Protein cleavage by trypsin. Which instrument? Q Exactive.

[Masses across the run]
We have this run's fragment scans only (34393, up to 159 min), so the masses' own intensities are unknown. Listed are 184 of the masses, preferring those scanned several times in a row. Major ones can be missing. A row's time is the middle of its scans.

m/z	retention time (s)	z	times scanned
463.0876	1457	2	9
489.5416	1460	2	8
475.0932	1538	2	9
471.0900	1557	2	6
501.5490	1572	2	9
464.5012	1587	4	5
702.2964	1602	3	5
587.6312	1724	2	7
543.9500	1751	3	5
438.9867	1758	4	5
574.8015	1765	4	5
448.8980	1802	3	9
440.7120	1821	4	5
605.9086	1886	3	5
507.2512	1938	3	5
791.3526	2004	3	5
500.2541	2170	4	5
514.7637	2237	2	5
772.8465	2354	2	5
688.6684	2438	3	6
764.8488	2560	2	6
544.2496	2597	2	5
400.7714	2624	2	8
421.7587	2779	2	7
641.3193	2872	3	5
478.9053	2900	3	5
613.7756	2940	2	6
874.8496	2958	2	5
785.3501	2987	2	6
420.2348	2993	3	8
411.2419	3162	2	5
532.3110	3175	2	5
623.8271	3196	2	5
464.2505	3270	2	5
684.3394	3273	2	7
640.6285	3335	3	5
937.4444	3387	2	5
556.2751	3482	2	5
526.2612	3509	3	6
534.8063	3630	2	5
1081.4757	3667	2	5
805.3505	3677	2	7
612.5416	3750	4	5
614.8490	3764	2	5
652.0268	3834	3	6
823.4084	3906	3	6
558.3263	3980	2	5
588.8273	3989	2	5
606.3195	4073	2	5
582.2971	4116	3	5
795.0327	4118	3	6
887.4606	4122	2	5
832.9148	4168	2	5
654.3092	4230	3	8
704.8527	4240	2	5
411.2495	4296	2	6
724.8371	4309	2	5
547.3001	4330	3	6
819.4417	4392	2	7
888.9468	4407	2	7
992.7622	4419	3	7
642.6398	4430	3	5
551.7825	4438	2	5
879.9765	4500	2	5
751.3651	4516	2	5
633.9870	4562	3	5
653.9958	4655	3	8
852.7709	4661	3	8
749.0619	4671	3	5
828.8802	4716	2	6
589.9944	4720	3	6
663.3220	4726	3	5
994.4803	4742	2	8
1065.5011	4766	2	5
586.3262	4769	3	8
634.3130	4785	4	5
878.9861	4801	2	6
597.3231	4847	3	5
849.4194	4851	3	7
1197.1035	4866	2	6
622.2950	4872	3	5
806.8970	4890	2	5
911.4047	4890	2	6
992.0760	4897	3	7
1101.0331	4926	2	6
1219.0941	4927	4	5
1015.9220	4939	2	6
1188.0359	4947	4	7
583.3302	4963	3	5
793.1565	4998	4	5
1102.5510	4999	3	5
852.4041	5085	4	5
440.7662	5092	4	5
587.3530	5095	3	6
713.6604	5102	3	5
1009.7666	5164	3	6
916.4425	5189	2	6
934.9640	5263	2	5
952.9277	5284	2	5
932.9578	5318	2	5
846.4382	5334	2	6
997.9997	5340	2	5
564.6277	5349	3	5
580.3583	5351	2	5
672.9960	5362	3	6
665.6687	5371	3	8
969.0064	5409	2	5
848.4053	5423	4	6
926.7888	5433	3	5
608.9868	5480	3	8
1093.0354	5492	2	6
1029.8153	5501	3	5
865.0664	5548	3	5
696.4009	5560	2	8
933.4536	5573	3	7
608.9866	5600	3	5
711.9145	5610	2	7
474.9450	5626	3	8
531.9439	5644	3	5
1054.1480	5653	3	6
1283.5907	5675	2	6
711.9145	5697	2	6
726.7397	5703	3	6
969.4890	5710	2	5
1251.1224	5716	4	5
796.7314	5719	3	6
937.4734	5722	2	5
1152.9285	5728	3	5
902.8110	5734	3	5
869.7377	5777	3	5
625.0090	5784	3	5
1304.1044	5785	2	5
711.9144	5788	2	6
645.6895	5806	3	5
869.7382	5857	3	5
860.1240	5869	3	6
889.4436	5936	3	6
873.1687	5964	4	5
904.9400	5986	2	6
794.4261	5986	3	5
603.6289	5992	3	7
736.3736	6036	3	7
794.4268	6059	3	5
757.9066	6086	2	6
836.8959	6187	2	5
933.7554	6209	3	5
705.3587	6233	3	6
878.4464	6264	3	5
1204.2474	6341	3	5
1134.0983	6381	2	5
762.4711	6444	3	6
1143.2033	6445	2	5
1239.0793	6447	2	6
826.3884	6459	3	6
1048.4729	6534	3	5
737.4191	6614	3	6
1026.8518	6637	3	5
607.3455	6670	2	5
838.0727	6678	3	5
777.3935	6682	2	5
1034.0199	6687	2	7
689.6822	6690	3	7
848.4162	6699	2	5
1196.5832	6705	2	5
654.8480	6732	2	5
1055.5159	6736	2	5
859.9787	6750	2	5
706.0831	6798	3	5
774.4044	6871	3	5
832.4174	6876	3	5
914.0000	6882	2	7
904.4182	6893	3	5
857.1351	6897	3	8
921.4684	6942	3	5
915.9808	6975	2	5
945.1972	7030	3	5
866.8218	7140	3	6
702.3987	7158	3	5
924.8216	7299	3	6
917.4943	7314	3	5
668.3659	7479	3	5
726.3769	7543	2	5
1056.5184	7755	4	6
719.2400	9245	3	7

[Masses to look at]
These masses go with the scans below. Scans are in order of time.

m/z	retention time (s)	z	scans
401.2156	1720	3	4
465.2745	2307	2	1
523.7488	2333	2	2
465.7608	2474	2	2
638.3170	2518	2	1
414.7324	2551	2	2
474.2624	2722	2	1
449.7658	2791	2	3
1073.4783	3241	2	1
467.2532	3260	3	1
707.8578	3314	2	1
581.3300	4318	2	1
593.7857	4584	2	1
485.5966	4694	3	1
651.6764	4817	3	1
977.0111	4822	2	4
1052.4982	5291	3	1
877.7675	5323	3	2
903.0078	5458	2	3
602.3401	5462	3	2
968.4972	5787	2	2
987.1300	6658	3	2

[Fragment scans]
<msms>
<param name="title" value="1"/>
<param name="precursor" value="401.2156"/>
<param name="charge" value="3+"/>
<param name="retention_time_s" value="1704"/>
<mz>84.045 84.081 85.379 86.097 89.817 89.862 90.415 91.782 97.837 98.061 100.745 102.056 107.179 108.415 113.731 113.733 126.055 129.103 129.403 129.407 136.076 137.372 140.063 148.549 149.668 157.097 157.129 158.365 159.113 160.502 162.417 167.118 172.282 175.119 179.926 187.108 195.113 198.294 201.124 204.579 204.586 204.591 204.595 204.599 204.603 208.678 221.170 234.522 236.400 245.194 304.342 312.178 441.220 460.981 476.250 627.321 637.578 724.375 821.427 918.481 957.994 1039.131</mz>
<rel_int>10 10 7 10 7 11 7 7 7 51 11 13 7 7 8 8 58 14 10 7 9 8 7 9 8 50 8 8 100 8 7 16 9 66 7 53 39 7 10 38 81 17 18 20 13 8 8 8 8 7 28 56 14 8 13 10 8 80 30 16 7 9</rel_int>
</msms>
Ions assigned: 175.119 (y1 +R); 312.178 (y2 +H); 441.220 (y3 +E); 627.321 (y5 +SV); 724.375 (y6 +P); 821.427 (y7 +P); 918.481 (y8 +P); 187.108 (b2 +VS); 159.113 (a2); 476.250 (internal-PPPPS); 84.045 (Imm-E-18); 102.056 (Imm-E)
Matches:
- VSPPPPSVEHR - 99%

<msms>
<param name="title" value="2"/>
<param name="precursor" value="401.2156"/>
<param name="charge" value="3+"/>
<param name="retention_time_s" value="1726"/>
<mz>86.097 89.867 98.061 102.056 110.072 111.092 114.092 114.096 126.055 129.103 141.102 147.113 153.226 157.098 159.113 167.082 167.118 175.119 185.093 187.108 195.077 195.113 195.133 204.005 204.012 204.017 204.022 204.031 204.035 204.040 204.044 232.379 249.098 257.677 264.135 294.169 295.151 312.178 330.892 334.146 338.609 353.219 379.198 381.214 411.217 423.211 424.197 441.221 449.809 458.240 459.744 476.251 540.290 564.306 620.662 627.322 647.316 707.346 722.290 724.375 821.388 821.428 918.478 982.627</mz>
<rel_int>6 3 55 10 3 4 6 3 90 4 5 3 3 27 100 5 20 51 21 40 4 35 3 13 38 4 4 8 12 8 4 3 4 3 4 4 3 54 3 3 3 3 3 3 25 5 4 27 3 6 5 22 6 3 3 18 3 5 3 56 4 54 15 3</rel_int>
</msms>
Same precursor as scan 1 and at about the same time. Recurring here: scan 1's b2, y1, y2, y3, y5, y6, y7 and y8.
Ions assigned: 175.119 (y1 +R); 312.178 (y2 +H); 441.221 (y3 +E); 540.290 (y4 +V); 627.322 (y5 +S); 724.375 (y6 +P); 821.428 (y7 +P); 411.217 (y7^2); 918.478 (y8 +P); 459.744 (y8^2); 187.108 (b2 +VS); 381.214 (b4 +PP); 294.169 (y2-18); 295.151 (y2-17); 423.211 (y3-18); 424.197 (y3-17); 707.346 (y6-17); 159.113 (a2); 353.219 (a4); 157.098 (internal-SP-28); 167.082 (internal-SP-18); 167.118 (internal-PP-28); 185.093 (internal-SP); 195.113 (internal-PP); 379.198 (internal-SPPP); 476.251 (internal-PPPPS); 647.316 (internal-PPSVEH); 102.056 (Imm-E); 110.072 (Imm-H)
Matches:
- VSPPPPSVEHR - 99%

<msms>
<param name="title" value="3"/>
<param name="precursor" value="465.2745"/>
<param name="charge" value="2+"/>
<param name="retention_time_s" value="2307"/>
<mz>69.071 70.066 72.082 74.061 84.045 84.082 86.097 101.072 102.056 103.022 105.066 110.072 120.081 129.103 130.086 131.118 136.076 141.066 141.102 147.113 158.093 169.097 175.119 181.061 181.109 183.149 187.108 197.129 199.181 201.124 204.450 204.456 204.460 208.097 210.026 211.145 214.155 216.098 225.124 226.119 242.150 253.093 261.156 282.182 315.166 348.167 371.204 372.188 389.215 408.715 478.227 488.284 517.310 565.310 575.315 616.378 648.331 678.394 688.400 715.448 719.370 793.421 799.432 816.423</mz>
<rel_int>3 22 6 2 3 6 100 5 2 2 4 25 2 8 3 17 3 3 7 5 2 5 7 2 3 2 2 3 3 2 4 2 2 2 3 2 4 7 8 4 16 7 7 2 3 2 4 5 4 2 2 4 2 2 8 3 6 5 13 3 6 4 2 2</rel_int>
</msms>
Ions assigned: 147.113 (y1 +K); 261.156 (y2 +N); 389.215 (y3 +Q); 488.284 (y4 +V); 575.315 (y5 +S); 688.400 (y6 +I); 242.150 (b2 +IQ); 129.103 (y1-18); 130.086 (y1-17); 371.204 (y3-18); 372.188 (y3-17); 799.432 (y7-17); 225.124 (b2-17); 214.155 (a2); 169.097 (internal-SV-18); 187.108 (internal-SV); 201.124 (internal-IS); 315.166 (internal-SVQ); 72.082 (Imm-V); 84.045 (Imm-Q-17); 84.082 (Imm-K-17); 86.097 (Imm-L/I); 101.072 (Imm-Q)
Matches:
- IQISVQNK - 95%

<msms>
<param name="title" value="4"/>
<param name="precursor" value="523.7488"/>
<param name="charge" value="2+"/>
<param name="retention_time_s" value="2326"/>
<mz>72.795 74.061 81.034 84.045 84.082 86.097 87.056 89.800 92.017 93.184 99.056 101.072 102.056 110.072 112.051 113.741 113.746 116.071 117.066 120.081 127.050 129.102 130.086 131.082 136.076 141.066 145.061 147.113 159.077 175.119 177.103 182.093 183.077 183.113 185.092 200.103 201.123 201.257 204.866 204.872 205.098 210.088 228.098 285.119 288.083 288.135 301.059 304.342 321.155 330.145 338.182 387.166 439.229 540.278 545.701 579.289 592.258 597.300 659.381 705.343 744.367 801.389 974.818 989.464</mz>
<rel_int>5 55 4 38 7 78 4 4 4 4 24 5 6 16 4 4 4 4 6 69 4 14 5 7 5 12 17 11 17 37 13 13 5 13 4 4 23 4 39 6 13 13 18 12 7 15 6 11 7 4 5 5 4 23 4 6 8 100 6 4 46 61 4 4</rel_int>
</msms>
Ions assigned: 175.119 (y1 +R); 338.182 (y2 +Y); 439.229 (y3 +T); 540.278 (y4 +T); 597.300 (y5 +G); 744.367 (y6 +F); 801.389 (y7 +G); 989.464 (y9 +ST); 145.061 (b2 +GS); 321.155 (y2-17); 579.289 (y5-18); 127.050 (b2-18); 228.098 (b3-18); 285.119 (b4-18); 117.066 (a2); 131.082 (internal-TG-28); 141.066 (internal-TG-18); 159.077 (internal-TG); 177.103 (internal-GF-28); 205.098 (internal-GF); 74.061 (Imm-T); 120.081 (Imm-F); 136.076 (Imm-Y)
Matches:
- GSTGFGTTYR - 99%

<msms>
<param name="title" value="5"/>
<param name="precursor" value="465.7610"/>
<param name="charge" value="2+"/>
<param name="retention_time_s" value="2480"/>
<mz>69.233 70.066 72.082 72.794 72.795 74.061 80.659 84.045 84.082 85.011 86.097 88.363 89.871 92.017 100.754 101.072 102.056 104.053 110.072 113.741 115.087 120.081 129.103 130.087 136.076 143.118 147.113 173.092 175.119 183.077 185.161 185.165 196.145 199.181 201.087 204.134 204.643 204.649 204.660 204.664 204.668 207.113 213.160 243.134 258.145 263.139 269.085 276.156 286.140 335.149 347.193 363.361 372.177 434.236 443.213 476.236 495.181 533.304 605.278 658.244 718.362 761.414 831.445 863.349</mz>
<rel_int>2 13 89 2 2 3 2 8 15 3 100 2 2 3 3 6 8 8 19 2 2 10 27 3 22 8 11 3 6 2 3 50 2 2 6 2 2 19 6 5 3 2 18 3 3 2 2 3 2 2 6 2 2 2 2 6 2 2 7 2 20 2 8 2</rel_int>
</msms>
Ions assigned: 147.113 (y1 +K); 276.156 (y2 +E); 347.193 (y3 +A); 476.236 (y4 +E); 605.278 (y5 +E); 718.362 (y6 +L); 831.445 (y7 +L); 213.160 (b2 +VL); 129.103 (y1-18); 130.087 (y1-17); 258.145 (y2-18); 185.165 (a2); 173.092 (internal-EA-28); 183.077 (internal-EA-18); 201.087 (internal-EA); 243.134 (internal-LE); 372.177 (internal-LEE); 443.213 (internal-LEEA); 72.082 (Imm-V); 84.045 (Imm-E-18); 84.082 (Imm-K-17); 86.097 (Imm-L/I); 102.056 (Imm-E)
Matches:
- VLLEEAEK - 99%

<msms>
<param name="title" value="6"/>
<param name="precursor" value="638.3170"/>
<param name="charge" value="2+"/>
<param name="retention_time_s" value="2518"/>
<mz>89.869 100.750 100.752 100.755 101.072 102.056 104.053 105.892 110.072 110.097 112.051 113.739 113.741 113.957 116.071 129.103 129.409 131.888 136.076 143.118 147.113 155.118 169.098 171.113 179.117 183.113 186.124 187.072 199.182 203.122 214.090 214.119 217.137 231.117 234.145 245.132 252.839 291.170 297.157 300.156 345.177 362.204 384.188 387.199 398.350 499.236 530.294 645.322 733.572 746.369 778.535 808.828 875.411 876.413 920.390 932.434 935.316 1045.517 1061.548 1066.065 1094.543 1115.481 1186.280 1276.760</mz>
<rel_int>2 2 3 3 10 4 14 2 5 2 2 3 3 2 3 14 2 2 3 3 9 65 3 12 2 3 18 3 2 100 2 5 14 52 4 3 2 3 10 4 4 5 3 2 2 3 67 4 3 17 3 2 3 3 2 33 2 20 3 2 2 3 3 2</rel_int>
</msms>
Ions assigned: 147.113 (y1 +K); 234.145 (y2 +S); 362.204 (y3 +Q); 530.294 (y5 +PA); 645.322 (y6 +D); 746.369 (y7 +T); 875.411 (y8 +E); 932.434 (y9 +G); 1045.517 (y10 +L); 231.117 (b2 +VM); 129.103 (y1-18); 345.177 (y3-17); 203.122 (a2); 143.118 (internal-LG-28); 169.098 (internal-PA); 171.113 (internal-LG); 187.072 (internal-GE); 217.137 (internal-ML-28); 245.132 (internal-ML); 297.157 (internal-PAQ); 300.156 (internal-LGE); 384.188 (internal-PAQS); 101.072 (Imm-Q); 102.056 (Imm-E); 104.053 (Imm-M)
Matches:
- VMLGETDPAQSK - 99%

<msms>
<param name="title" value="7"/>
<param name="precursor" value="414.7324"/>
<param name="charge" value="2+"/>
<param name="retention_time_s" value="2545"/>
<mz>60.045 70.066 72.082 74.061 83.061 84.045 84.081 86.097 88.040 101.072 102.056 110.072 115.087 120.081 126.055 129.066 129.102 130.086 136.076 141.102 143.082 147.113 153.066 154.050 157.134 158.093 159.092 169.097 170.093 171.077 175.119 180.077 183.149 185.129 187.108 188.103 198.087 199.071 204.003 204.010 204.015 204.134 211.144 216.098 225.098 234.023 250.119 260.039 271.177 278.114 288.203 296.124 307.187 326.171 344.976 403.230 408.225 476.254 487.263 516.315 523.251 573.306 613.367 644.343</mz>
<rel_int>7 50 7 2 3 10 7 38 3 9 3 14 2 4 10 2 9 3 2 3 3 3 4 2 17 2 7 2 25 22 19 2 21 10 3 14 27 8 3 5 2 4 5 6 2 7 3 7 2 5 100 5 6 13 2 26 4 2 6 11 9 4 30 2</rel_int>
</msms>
Ions assigned: 175.119 (y1 +R); 288.203 (y2 +I); 403.230 (y3 +D); 516.315 (y4 +I); 613.367 (y5 +P); 307.187 (y5^2); 216.098 (b2 +QS); 158.093 (y1-17); 271.177 (y2-17); 198.087 (b2-18); 199.071 (b2-17); 296.124 (b3-17); 408.225 (b4-18); 523.251 (b5-18); 101.072 (a1); 188.103 (a2); 183.149 (internal-PI-28); 211.144 (internal-PI); 326.171 (internal-PID); 60.045 (Imm-S); 70.066 (Imm-P); 84.045 (Imm-Q-17); 86.097 (Imm-L/I); 88.040 (Imm-D)
Matches:
- QSPIDIR - 90%

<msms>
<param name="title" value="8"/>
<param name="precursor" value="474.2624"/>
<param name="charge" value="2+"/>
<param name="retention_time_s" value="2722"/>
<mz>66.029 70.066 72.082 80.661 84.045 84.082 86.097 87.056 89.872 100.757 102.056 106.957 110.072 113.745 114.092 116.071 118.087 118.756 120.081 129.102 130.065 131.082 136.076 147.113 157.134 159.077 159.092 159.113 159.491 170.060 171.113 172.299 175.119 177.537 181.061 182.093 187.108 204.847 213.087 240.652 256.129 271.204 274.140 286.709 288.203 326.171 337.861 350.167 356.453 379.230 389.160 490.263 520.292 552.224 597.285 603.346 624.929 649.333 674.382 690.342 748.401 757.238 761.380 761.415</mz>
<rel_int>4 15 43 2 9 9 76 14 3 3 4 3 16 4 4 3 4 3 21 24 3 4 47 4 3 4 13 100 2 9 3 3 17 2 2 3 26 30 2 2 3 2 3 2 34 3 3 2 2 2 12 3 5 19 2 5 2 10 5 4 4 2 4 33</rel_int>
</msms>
Ions assigned: 175.119 (y1 +R); 288.203 (y2 +I); 490.263 (y4 +SD); 603.346 (y5 +I); 674.382 (y6 +A); 761.415 (y7 +S); 187.108 (b2 +SV); 274.140 (b3 +S); 256.129 (b3-18); 159.113 (a2); 131.082 (internal-SA-28); 159.077 (internal-SA); 72.082 (Imm-V); 86.097 (Imm-L/I)
Matches:
- SVSAISDIR - 99%

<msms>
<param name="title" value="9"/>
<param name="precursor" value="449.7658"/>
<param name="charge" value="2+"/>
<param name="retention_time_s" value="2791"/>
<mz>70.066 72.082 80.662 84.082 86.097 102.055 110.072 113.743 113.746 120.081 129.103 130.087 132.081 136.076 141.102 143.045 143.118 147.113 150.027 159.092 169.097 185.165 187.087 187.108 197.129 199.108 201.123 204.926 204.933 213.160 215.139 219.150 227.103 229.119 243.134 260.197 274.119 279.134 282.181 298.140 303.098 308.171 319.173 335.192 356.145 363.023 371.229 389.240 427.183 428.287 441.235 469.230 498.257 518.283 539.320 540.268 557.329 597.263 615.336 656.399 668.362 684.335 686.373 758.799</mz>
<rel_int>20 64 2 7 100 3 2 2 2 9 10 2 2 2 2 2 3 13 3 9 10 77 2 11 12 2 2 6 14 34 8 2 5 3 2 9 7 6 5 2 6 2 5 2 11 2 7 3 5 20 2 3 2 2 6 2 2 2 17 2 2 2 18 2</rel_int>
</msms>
Ions assigned: 147.113 (y1 +K); 260.197 (y2 +L); 389.240 (y3 +E); 518.283 (y4 +E); 615.336 (y5 +P); 308.171 (y5^2); 686.373 (y6 +A); 213.160 (b2 +LV); 129.103 (y1-18); 130.087 (y1-17); 371.229 (y3-18); 668.362 (y6-18); 185.165 (a2); 141.102 (internal-AP-28); 169.097 (internal-AP); 199.108 (internal-PE-28); 215.139 (internal-EL-28); 227.103 (internal-PE); 243.134 (internal-EL); 298.140 (internal-APE); 356.145 (internal-PEE); 427.183 (internal-APEE); 469.230 (internal-PEEL); 70.066 (Imm-P); 72.082 (Imm-V); 84.082 (Imm-K-17); 86.097 (Imm-L/I); 102.055 (Imm-E)
Matches:
- LVAPEELK - 99%

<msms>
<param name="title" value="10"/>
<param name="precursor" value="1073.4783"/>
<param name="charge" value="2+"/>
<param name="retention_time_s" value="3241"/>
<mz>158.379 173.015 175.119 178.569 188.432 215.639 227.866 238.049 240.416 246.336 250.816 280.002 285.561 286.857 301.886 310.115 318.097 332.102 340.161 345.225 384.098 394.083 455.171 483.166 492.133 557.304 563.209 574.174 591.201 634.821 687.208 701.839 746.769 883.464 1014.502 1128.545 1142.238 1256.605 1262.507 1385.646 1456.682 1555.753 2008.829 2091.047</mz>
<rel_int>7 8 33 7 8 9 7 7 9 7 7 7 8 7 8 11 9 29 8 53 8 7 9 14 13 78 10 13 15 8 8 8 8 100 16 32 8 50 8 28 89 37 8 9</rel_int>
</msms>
Ions assigned: 175.119 (y1 +R); 345.225 (y3 +AV); 557.304 (y5 +PD); 883.464 (y8 +PTQ); 1014.502 (y9 +M); 1128.545 (y10 +N); 1256.605 (y12 +GA); 1385.646 (y13 +E); 1456.682 (y14 +A); 1555.753 (y15 +V); 332.102 (b3 +NGC[+57.0215]); 492.133 (b4 +C[+57.0215]); 591.201 (b5 +V); 574.174 (b5-17); 563.209 (a5)
Matches:
- NGC[+57.0215]C[+57.0215]VVAEGANMPTQPDAVR - 99%

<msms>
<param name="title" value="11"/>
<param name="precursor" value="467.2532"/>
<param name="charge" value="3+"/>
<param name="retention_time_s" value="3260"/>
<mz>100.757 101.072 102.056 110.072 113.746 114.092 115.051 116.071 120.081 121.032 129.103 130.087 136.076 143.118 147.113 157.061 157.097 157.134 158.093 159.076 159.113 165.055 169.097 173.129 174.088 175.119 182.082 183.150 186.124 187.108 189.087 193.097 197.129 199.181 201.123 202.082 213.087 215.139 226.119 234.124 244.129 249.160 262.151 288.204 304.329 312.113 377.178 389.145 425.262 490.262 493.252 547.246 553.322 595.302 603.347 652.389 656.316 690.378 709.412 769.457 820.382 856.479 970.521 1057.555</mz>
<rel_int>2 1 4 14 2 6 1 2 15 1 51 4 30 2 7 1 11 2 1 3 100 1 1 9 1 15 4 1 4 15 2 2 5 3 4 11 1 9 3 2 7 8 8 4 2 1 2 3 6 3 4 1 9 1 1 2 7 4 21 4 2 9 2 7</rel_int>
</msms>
Ions assigned: 175.119 (y1 +R); 288.204 (y2 +L); 425.262 (y3 +H); 553.322 (y4 +Q); 652.389 (y5 +V); 709.412 (y6 +G); 856.479 (y7 +F); 970.521 (y8 +N); 1057.555 (y9 +S); 187.108 (b2 +SV); 244.129 (b3 +G); 158.093 (y1-17); 169.097 (b2-18); 226.119 (b3-18); 159.113 (a2); 129.103 (internal-VG-28); 157.097 (internal-VG); 174.088 (internal-SN-28); 202.082 (internal-SN); 101.072 (Imm-Q); 110.072 (Imm-H); 120.081 (Imm-F)
Matches:
- SVGVSNFGVQHLR - 99%

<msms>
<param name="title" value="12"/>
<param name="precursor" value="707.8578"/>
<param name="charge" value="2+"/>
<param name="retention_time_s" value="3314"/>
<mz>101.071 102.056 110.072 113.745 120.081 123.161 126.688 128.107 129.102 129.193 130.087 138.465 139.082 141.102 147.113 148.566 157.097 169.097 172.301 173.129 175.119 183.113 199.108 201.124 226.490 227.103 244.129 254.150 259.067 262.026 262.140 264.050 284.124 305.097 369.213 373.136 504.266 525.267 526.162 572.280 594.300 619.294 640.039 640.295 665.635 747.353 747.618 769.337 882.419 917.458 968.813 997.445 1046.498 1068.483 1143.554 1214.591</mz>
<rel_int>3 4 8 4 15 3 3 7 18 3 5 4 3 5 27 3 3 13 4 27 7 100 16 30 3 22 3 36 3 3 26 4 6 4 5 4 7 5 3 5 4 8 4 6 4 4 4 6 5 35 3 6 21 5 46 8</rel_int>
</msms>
Ions assigned: 147.113 (y1 +K); 262.140 (y2 +D); 504.266 (y4 +EI); 619.294 (y5 +D); 747.353 (y6 +Q); 917.458 (y8 +GL); 1046.498 (y9 +E); 1143.554 (y10 +P); 572.280 (y10^2); 1214.591 (y11 +A); 201.124 (b2 +VT); 369.213 (b4 +AP); 129.102 (y1-18); 130.087 (y1-17); 244.129 (y2-18); 183.113 (b2-18); 254.150 (b3-18); 173.129 (a2); 141.102 (internal-AP-28); 169.097 (internal-AP); 199.108 (internal-PE-28); 227.103 (internal-PE); 284.124 (internal-PEG); 373.136 (internal-QDE); 525.267 (internal-PEGLQ); 640.295 (internal-PEGLQD); 101.071 (Imm-Q); 102.056 (Imm-E)
Matches:
- VTAPEGLQDEIDK - 99%

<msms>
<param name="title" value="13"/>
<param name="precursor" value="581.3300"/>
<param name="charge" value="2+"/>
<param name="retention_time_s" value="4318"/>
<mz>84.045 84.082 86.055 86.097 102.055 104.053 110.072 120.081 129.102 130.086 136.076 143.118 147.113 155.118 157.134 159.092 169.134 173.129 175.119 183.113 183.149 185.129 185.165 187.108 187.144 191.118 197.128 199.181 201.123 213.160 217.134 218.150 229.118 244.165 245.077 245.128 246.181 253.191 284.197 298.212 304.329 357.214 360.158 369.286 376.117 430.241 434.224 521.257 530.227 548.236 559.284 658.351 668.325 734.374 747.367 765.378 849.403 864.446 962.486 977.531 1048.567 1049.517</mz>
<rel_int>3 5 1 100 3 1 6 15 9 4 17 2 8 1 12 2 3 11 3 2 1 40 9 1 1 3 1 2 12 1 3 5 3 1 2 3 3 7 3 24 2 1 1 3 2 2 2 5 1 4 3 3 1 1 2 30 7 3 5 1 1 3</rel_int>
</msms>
Ions assigned: 147.113 (y1 +K); 218.150 (y2 +A); 434.224 (y4 +TD); 521.257 (y5 +S); 668.325 (y6 +F); 765.378 (y7 +P); 864.446 (y8 +V); 977.531 (y9 +L); 1048.567 (y10 +A); 185.129 (b2 +IA); 298.212 (b3 +L); 129.102 (y1-18); 130.086 (y1-17); 201.123 (y2-17); 747.367 (y7-18); 157.134 (a2); 169.134 (internal-VP-28); 185.165 (internal-LV-28); 197.128 (internal-VP); 213.160 (internal-LV); 217.134 (internal-PF-28); 245.128 (internal-PF); 284.197 (internal-ALV); 548.236 (internal-PFSTD); 84.082 (Imm-K-17); 86.097 (Imm-L/I); 120.081 (Imm-F)
Matches:
- IALVPFSTDAK - 99%

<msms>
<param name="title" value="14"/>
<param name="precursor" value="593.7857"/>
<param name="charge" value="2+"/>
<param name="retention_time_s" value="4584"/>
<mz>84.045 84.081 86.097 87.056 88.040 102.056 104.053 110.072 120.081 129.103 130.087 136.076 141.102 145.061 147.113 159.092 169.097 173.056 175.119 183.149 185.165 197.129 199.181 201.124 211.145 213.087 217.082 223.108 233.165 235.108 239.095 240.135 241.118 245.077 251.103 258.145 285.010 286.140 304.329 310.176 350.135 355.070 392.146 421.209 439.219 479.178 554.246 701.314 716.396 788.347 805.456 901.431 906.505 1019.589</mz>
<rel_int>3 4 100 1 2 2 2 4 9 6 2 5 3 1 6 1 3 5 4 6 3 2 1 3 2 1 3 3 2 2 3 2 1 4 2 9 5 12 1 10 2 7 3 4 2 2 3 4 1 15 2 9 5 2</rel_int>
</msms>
Ions assigned: 147.113 (y1 +K); 310.176 (y2 +Y); 439.219 (y3 +E); 554.246 (y4 +D); 701.314 (y5 +F); 788.347 (y6 +S); 901.431 (y7 +L); 173.056 (b2 +DG); 286.140 (b3 +L); 129.103 (y1-18); 130.087 (y1-17); 421.209 (y3-18); 88.040 (a1); 145.061 (a2); 258.145 (a3); 201.124 (internal-LS); 217.082 (internal-DE-28); 235.108 (internal-SF); 245.077 (internal-DE); 350.135 (internal-SFD); 392.146 (internal-FDE); 479.178 (internal-SFDE); 84.045 (Imm-E-18); 84.081 (Imm-K-17); 86.097 (Imm-L/I); 102.056 (Imm-E); 120.081 (Imm-F); 136.076 (Imm-Y)
Matches:
- DGLLSFDEYK - 99%

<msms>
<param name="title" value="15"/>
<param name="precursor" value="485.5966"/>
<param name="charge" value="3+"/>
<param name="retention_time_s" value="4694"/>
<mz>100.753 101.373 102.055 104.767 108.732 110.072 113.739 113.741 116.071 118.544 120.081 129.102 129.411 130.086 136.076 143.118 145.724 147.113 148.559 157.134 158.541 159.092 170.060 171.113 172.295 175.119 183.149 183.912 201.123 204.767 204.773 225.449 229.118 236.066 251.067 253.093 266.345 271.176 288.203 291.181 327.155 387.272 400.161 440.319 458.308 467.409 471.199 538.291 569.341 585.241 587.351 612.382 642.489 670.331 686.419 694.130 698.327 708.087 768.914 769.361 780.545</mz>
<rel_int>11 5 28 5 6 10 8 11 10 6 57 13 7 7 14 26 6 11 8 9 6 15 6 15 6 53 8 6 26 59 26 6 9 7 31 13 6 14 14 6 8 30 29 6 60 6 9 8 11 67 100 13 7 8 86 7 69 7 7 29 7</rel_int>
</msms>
Ions assigned: 175.119 (y1 +R); 288.203 (y2 +L); 387.272 (y3 +V); 458.308 (y4 +A); 587.351 (y5 +E); 686.419 (y6 +V); 253.093 (b2 +DH); 400.161 (b3 +F); 471.199 (b4 +A); 585.241 (b5 +N); 698.327 (b6 +L); 769.361 (b7 +A); 271.176 (y2-17); 569.341 (y5-18); 670.331 (a6); 143.118 (internal-AV-28); 171.113 (internal-AV); 201.123 (internal-VE-28); 229.118 (internal-VE); 102.055 (Imm-E); 110.072 (Imm-H); 120.081 (Imm-F)
Matches:
- DHFANLAVEAVLR - 99%

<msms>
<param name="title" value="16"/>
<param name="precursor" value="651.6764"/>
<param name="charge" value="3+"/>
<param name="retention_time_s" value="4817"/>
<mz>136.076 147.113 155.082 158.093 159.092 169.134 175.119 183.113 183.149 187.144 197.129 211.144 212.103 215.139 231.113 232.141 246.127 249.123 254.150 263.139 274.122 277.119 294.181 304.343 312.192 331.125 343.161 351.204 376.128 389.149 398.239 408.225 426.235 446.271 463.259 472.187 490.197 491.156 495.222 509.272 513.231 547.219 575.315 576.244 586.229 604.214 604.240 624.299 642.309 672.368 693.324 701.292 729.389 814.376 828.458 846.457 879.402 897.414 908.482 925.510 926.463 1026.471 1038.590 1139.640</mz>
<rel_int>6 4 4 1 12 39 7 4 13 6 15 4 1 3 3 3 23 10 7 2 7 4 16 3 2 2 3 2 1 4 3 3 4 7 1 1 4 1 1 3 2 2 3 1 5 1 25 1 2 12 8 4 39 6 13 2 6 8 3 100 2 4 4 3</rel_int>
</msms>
Ions assigned: 175.119 (y1 +R); 232.141 (y2 +G); 446.271 (y4 +TL); 575.315 (y5 +E); 672.368 (y6 +P); 729.389 (y7 +G); 828.458 (y8 +V); 925.510 (y9 +P); 463.259 (y9^2); 1038.590 (y10 +I); 1139.640 (y11 +T); 274.122 (b2 +C[+57.0215]I); 389.149 (b3 +D); 490.197 (b4 +T); 547.219 (b5 +G); 604.240 (b6 +G); 701.292 (b7 +P); 814.376 (b8 +I); 158.093 (y1-17); 908.482 (y9-17); 472.187 (b4-18); 586.229 (b6-18); 897.414 (b9-18); 246.127 (a2); 576.244 (a6); 155.082 (internal-GP); 169.134 (internal-PV-28); 183.149 (internal-PI-28); 187.144 (internal-IT-28); 197.129 (internal-PV); 211.144 (internal-PI); 212.103 (internal-GGP); 215.139 (internal-IT); 254.150 (internal-PVG); 294.181 (internal-PIT-18); 312.192 (internal-PIT); 331.125 (internal-DTGG); 351.204 (internal-PVGP)
Matches:
- C[+57.0215]IDTGGPITIPVGPETLGR - 99%

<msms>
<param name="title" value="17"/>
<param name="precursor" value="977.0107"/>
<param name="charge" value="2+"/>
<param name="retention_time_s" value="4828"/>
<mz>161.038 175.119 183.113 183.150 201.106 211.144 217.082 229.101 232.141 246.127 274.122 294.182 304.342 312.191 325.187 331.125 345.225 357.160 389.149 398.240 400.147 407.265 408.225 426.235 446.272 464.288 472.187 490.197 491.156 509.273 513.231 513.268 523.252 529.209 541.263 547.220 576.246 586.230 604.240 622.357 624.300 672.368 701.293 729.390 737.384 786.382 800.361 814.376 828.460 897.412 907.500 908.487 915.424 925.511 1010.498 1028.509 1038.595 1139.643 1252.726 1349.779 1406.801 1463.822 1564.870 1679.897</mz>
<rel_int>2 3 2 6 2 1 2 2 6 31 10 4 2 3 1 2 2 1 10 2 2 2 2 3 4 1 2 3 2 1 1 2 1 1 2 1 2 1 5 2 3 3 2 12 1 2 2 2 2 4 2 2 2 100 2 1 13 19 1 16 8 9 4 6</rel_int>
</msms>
The same neutral mass as scan 16, in a different charge state and at about the same time. Recurring here: that scan's y2, y4, y6, y7, y8, y9, y10 and y11.
Ions assigned: 175.119 (y1 +R); 232.141 (y2 +G); 345.225 (y3 +L); 446.272 (y4 +T); 672.368 (y6 +PE); 729.390 (y7 +G); 828.460 (y8 +V); 925.511 (y9 +P); 1038.595 (y10 +I); 1139.643 (y11 +T); 1252.726 (y12 +I); 1349.779 (y13 +P); 1406.801 (y14 +G); 1463.822 (y15 +G); 1564.870 (y16 +T); 1679.897 (y17 +D); 274.122 (b2 +C[+57.0215]I); 389.149 (b3 +D); 490.197 (b4 +T); 547.220 (b5 +G); 604.240 (b6 +G); 701.293 (b7 +P); 814.376 (b8 +I); 915.424 (b9 +T); 1028.509 (b10 +I); 907.500 (y9-18); 908.487 (y9-17); 472.187 (b4-18); 529.209 (b5-18); 586.230 (b6-18); 897.412 (b9-18); 1010.498 (b10-18); 246.127 (a2); 576.246 (a6); 786.382 (a8); 183.150 (internal-PI-28); 211.144 (internal-PI); 217.082 (internal-DT); 294.182 (internal-PIT-18); 312.191 (internal-PIT); 325.187 (internal-GGPI); 331.125 (internal-DTGG)
Matches:
- C[+57.0215]IDTGGPITIPVGPETLGR - 99%

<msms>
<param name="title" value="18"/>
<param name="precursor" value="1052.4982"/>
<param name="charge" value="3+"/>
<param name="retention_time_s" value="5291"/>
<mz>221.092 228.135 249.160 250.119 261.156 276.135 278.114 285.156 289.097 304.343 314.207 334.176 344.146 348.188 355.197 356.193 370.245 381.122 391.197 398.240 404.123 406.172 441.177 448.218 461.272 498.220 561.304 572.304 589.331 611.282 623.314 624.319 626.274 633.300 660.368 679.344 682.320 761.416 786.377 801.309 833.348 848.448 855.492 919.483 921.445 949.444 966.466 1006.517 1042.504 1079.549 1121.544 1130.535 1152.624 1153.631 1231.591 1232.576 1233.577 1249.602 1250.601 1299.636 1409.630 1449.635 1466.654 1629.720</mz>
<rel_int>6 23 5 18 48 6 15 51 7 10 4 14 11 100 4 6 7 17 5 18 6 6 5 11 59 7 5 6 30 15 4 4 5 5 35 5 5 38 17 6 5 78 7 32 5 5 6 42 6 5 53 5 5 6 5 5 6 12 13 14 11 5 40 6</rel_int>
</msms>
Ions assigned: 261.156 (y3 +GGK); 348.188 (y4 +S); 461.272 (y5 +L); 589.331 (y6 +Q); 660.368 (y7 +A); 761.416 (y8 +T); 848.448 (y9 +S); 919.483 (y10 +A); 1006.517 (y11 +S); 1121.544 (y12 +D); 1249.602 (y13 +Q); 1409.630 (y14 +C[+57.0215]); 1466.654 (y15 +G); 1629.720 (y16 +Y); 285.156 (b3 +AVN); 398.240 (b4 +L); 966.466 (b8); 1079.549 (b9 +L); 1299.636 (b11 +GY); 572.304 (y6-17); 1231.591 (y13-18); 1232.576 (y13-17); 1449.635 (y15-17); 623.314 (b6-17); 786.377 (b7-17); 949.444 (b8-17); 370.245 (a4); 221.092 (internal-GY); 228.135 (internal-NL); 250.119 (internal-NY-28); 278.114 (internal-NY); 289.097 (internal-C[+57.0215]Q); 334.176 (internal-YLG); 356.193 (internal-NLQ); 381.122 (internal-YGC[+57.0215]); 391.197 (internal-YLN); 404.123 (internal-C[+57.0215]QD); 406.172 (internal-QNY); 441.177 (internal-NYY); 448.218 (internal-GYLN); 1233.577 (y13-17 M+1); 1250.601 (y13 M+1)
Matches:
- AVNLQNYYLGYLNYGC[+57.0215]QDSASTAQLSGGK - 99%

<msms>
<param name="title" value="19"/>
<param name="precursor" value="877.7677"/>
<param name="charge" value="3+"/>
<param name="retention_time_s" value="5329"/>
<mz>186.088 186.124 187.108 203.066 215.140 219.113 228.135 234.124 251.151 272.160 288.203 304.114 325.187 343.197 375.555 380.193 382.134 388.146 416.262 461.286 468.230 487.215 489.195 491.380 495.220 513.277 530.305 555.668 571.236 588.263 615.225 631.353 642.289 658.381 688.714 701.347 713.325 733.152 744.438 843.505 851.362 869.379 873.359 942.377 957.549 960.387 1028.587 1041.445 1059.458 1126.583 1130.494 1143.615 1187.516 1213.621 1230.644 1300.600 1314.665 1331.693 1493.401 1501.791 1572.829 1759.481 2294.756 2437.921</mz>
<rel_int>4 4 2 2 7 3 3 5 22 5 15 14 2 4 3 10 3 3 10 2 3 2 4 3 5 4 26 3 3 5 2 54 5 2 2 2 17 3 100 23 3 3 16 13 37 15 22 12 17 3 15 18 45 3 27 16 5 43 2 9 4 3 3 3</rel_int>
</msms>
Ions assigned: 288.203 (y2 +LR); 416.262 (y3 +Q); 530.305 (y4 +N); 631.353 (y5 +T); 744.438 (y6 +L); 843.505 (y7 +V); 957.549 (y8 +N); 1028.587 (y9 +A); 1143.615 (y10 +D); 1230.644 (y11 +S); 1331.693 (y12 +T); 1501.791 (y14 +GI); 1572.829 (y15 +A); 251.151 (b2 +LH); 380.193 (b3 +E); 495.220 (b4 +D); 642.289 (b5 +F); 713.325 (b6 +A); 873.359 (b7 +C[+57.0215]); 960.387 (b8 +S); 1059.458 (b9 +V); 1130.494 (b10 +A); 1187.516 (b11 +G); 1300.600 (b12 +I); 513.277 (y4-17); 1126.583 (y10-17); 1213.621 (y11-17); 1314.665 (y12-17); 942.377 (b8-18); 1041.445 (b9-18); 186.088 (internal-AN); 187.108 (internal-SV); 203.066 (internal-SD); 215.140 (internal-IT); 219.113 (internal-FA); 228.135 (internal-VAG); 272.160 (internal-GIT); 304.114 (internal-TSD); 343.197 (internal-AGIT); 382.134 (internal-HED); 388.146 (internal-SDAN)
Matches:
- LHEDFAC[+57.0215]SVAGITSDANVLTNQLR - 99%

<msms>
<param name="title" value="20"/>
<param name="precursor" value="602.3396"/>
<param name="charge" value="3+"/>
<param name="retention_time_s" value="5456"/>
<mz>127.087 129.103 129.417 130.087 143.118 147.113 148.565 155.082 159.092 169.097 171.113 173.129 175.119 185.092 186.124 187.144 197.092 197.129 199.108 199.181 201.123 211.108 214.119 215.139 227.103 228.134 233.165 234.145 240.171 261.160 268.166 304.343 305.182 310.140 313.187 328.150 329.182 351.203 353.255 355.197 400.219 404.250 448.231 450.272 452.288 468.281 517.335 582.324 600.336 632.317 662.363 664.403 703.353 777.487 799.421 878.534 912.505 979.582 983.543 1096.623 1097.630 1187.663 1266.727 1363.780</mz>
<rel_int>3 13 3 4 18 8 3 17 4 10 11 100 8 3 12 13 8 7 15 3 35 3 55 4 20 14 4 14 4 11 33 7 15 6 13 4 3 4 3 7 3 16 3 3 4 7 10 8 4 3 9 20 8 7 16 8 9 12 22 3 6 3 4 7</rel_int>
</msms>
Ions assigned: 147.113 (y1 +K); 234.145 (y2 +S); 305.182 (y3 +A); 404.250 (y4 +V); 517.335 (y5 +I); 664.403 (y6 +F); 777.487 (y7 +L); 878.534 (y8 +T); 979.582 (y9 +T); 201.123 (b2 +TV); 600.336 (b6); 129.103 (y1-18); 130.087 (y1-17); 1187.663 (y11-18); 355.197 (b4-18); 468.281 (b5-18); 582.324 (b6-18); 173.129 (a2); 310.140 (internal-PET-18); 328.150 (internal-PET); 329.182 (internal-TLN); 400.219 (internal-ATLN)
Matches:
- TVATLNPETTLFIVASK - 99%

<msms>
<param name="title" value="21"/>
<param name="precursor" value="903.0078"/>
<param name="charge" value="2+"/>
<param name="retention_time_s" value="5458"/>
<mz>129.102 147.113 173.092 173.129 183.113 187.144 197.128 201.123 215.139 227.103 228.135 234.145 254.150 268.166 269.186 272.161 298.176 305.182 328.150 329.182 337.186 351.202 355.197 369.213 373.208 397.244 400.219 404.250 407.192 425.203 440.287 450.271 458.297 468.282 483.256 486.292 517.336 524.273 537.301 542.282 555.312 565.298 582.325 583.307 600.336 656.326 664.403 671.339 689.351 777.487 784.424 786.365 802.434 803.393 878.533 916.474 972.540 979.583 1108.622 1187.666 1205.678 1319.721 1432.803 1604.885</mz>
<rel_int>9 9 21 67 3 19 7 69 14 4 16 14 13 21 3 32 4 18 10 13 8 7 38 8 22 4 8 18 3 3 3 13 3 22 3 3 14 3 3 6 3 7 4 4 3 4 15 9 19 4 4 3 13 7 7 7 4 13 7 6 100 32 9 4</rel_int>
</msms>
The same neutral mass as scan 20, in a different charge state and at about the same time. Shared peaks include that scan's y2, y3, y4, y5, y6, y7, y8 and y9.
Ions assigned: 147.113 (y1 +K); 234.145 (y2 +S); 305.182 (y3 +A); 404.250 (y4 +V); 517.336 (y5 +I); 664.403 (y6 +F); 777.487 (y7 +L); 878.533 (y8 +T); 979.583 (y9 +T); 1108.622 (y10 +E); 1205.678 (y11 +P); 1319.721 (y12 +N); 1432.803 (y13 +L); 1604.885 (y15 +AT); 201.123 (b2 +TV); 272.161 (b3 +A); 373.208 (b4 +T); 486.292 (b5 +L); 600.336 (b6 +N); 129.102 (y1-18); 1187.666 (y11-18); 183.113 (b2-18); 254.150 (b3-18); 355.197 (b4-18); 468.282 (b5-18); 582.325 (b6-18); 583.307 (b6-17); 173.129 (a2); 458.297 (a5); 173.092 (internal-AT); 187.144 (internal-TL-28); 197.128 (internal-TL-18); 215.139 (internal-TL); 227.103 (internal-PE); 228.135 (internal-LN); 328.150 (internal-PET); 329.182 (internal-TLN); 400.219 (internal-ATLN); 542.282 (internal-PETTL); 689.351 (internal-PETTLF)
Matches:
- TVATLNPETTLFIVASK - 99%

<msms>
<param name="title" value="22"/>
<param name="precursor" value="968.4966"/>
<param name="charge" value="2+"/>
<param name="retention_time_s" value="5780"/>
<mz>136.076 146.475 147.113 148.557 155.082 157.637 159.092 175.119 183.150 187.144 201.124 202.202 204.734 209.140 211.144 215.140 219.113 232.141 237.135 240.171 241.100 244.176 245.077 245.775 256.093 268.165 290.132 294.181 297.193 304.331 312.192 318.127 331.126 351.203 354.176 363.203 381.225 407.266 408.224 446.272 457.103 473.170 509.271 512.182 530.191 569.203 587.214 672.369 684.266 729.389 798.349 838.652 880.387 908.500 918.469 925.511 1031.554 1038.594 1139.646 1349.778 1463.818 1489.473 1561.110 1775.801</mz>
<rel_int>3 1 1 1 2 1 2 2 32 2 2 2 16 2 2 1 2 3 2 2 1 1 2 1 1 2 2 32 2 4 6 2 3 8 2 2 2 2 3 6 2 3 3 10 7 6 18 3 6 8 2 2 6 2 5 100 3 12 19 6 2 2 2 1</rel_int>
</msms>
Compared with scan 17, this peptide measures about 17.03 Da lighter. Recurring here: that scan's y4, y6, y7, y9, y10, y11, y13 and y15. Moved by the same mass: scan 17's b4 to 473.170, b5 to 530.191, b6 to 587.214, b7 to 684.266.
Ions assigned: 175.119 (y1 +R); 232.141 (y2 +G); 446.272 (y4 +TL); 672.369 (y6 +PE); 729.389 (y7 +G); 925.511 (y9 +PV); 1038.594 (y10 +I); 1139.646 (y11 +T); 1349.778 (y13 +PI); 1463.818 (y15 +GG); 473.170 (b4); 530.191 (b5 +G); 587.214 (b6 +G); 684.266 (b7 +P); 512.182 (b5-18); 569.203 (b6-18); 880.387 (b9-18); 155.082 (internal-GP); 183.150 (internal-PI-28); 187.144 (internal-IT-28); 211.144 (internal-PI); 215.140 (internal-IT); 268.165 (internal-GPI); 294.181 (internal-PIT-18); 312.192 (internal-PIT); 331.126 (internal-DTGG); 351.203 (internal-PVGP)
Matches:
- C[+39.9949]IDTGGPITIPVGPETLGR - 70%

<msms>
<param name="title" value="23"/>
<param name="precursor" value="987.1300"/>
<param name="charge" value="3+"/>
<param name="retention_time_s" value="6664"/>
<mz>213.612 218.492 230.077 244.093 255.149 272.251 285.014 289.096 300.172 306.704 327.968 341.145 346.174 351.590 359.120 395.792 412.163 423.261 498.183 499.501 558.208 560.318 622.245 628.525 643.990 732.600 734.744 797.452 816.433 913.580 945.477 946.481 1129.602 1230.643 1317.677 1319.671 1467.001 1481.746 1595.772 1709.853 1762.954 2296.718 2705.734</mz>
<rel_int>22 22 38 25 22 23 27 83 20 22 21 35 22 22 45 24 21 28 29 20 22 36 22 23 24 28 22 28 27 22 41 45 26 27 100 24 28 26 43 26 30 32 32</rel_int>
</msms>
Ions assigned: 423.261 (y3 +YIK); 560.318 (y4 +H); 816.433 (y6 +QQ); 945.477 (y7 +E); 1129.602 (y9 +AL); 1230.643 (y10 +T); 1317.677 (y11 +S); 1595.772 (y13 +DY); 498.183 (b5-18); 622.245 (internal-FC[+57.0215]QW); 946.481 (y7 M+1)
Matches:
- GVDN[+0.9840]EFC[+57.0215]QWLLDYSTALEQQHYIK as its M+1 isotope - 55%
- GVDNEFC[+57.0215]QWLLDYSTALEQQHYIK as its M+2 isotope - 20%
- GVDNEFC[+57.0215]Q[+0.9840]WLLDYSTALEQQHYIK as its M+1 isotope - 10%
The extra dalton could be deamidation or an isotope peak.

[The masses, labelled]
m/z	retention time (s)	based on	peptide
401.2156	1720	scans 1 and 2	VSPPPPSVEHR
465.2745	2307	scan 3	IQISVQNK
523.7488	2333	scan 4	GSTGFGTTYR
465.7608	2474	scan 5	VLLEEAEK
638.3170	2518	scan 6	VMLGETDPAQSK
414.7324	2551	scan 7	QSPIDIR
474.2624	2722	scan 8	SVSAISDIR
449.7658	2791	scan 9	LVAPEELK
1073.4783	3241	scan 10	NGC[+57.0215]C[+57.0215]VVAEGANMPTQPDAVR
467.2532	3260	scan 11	SVGVSNFGVQHLR
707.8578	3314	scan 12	VTAPEGLQDEIDK
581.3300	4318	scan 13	IALVPFSTDAK
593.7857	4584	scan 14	DGLLSFDEYK
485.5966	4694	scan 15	DHFANLAVEAVLR
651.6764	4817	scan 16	C[+57.0215]IDTGGPITIPVGPETLGR
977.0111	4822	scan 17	C[+57.0215]IDTGGPITIPVGPETLGR
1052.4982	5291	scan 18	AVNLQNYYLGYLNYGC[+57.0215]QDSASTAQLSGGK
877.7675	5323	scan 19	LHEDFAC[+57.0215]SVAGITSDANVLTNQLR
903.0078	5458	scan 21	TVATLNPETTLFIVASK
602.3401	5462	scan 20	TVATLNPETTLFIVASK
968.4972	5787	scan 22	C[+39.9949]IDTGGPITIPVGPETLGR (uncertain)
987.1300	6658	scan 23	GVDN[+0.9840]EFC[+57.0215]QWLLDYSTALEQQHYIK as its M+1 isotope (uncertain)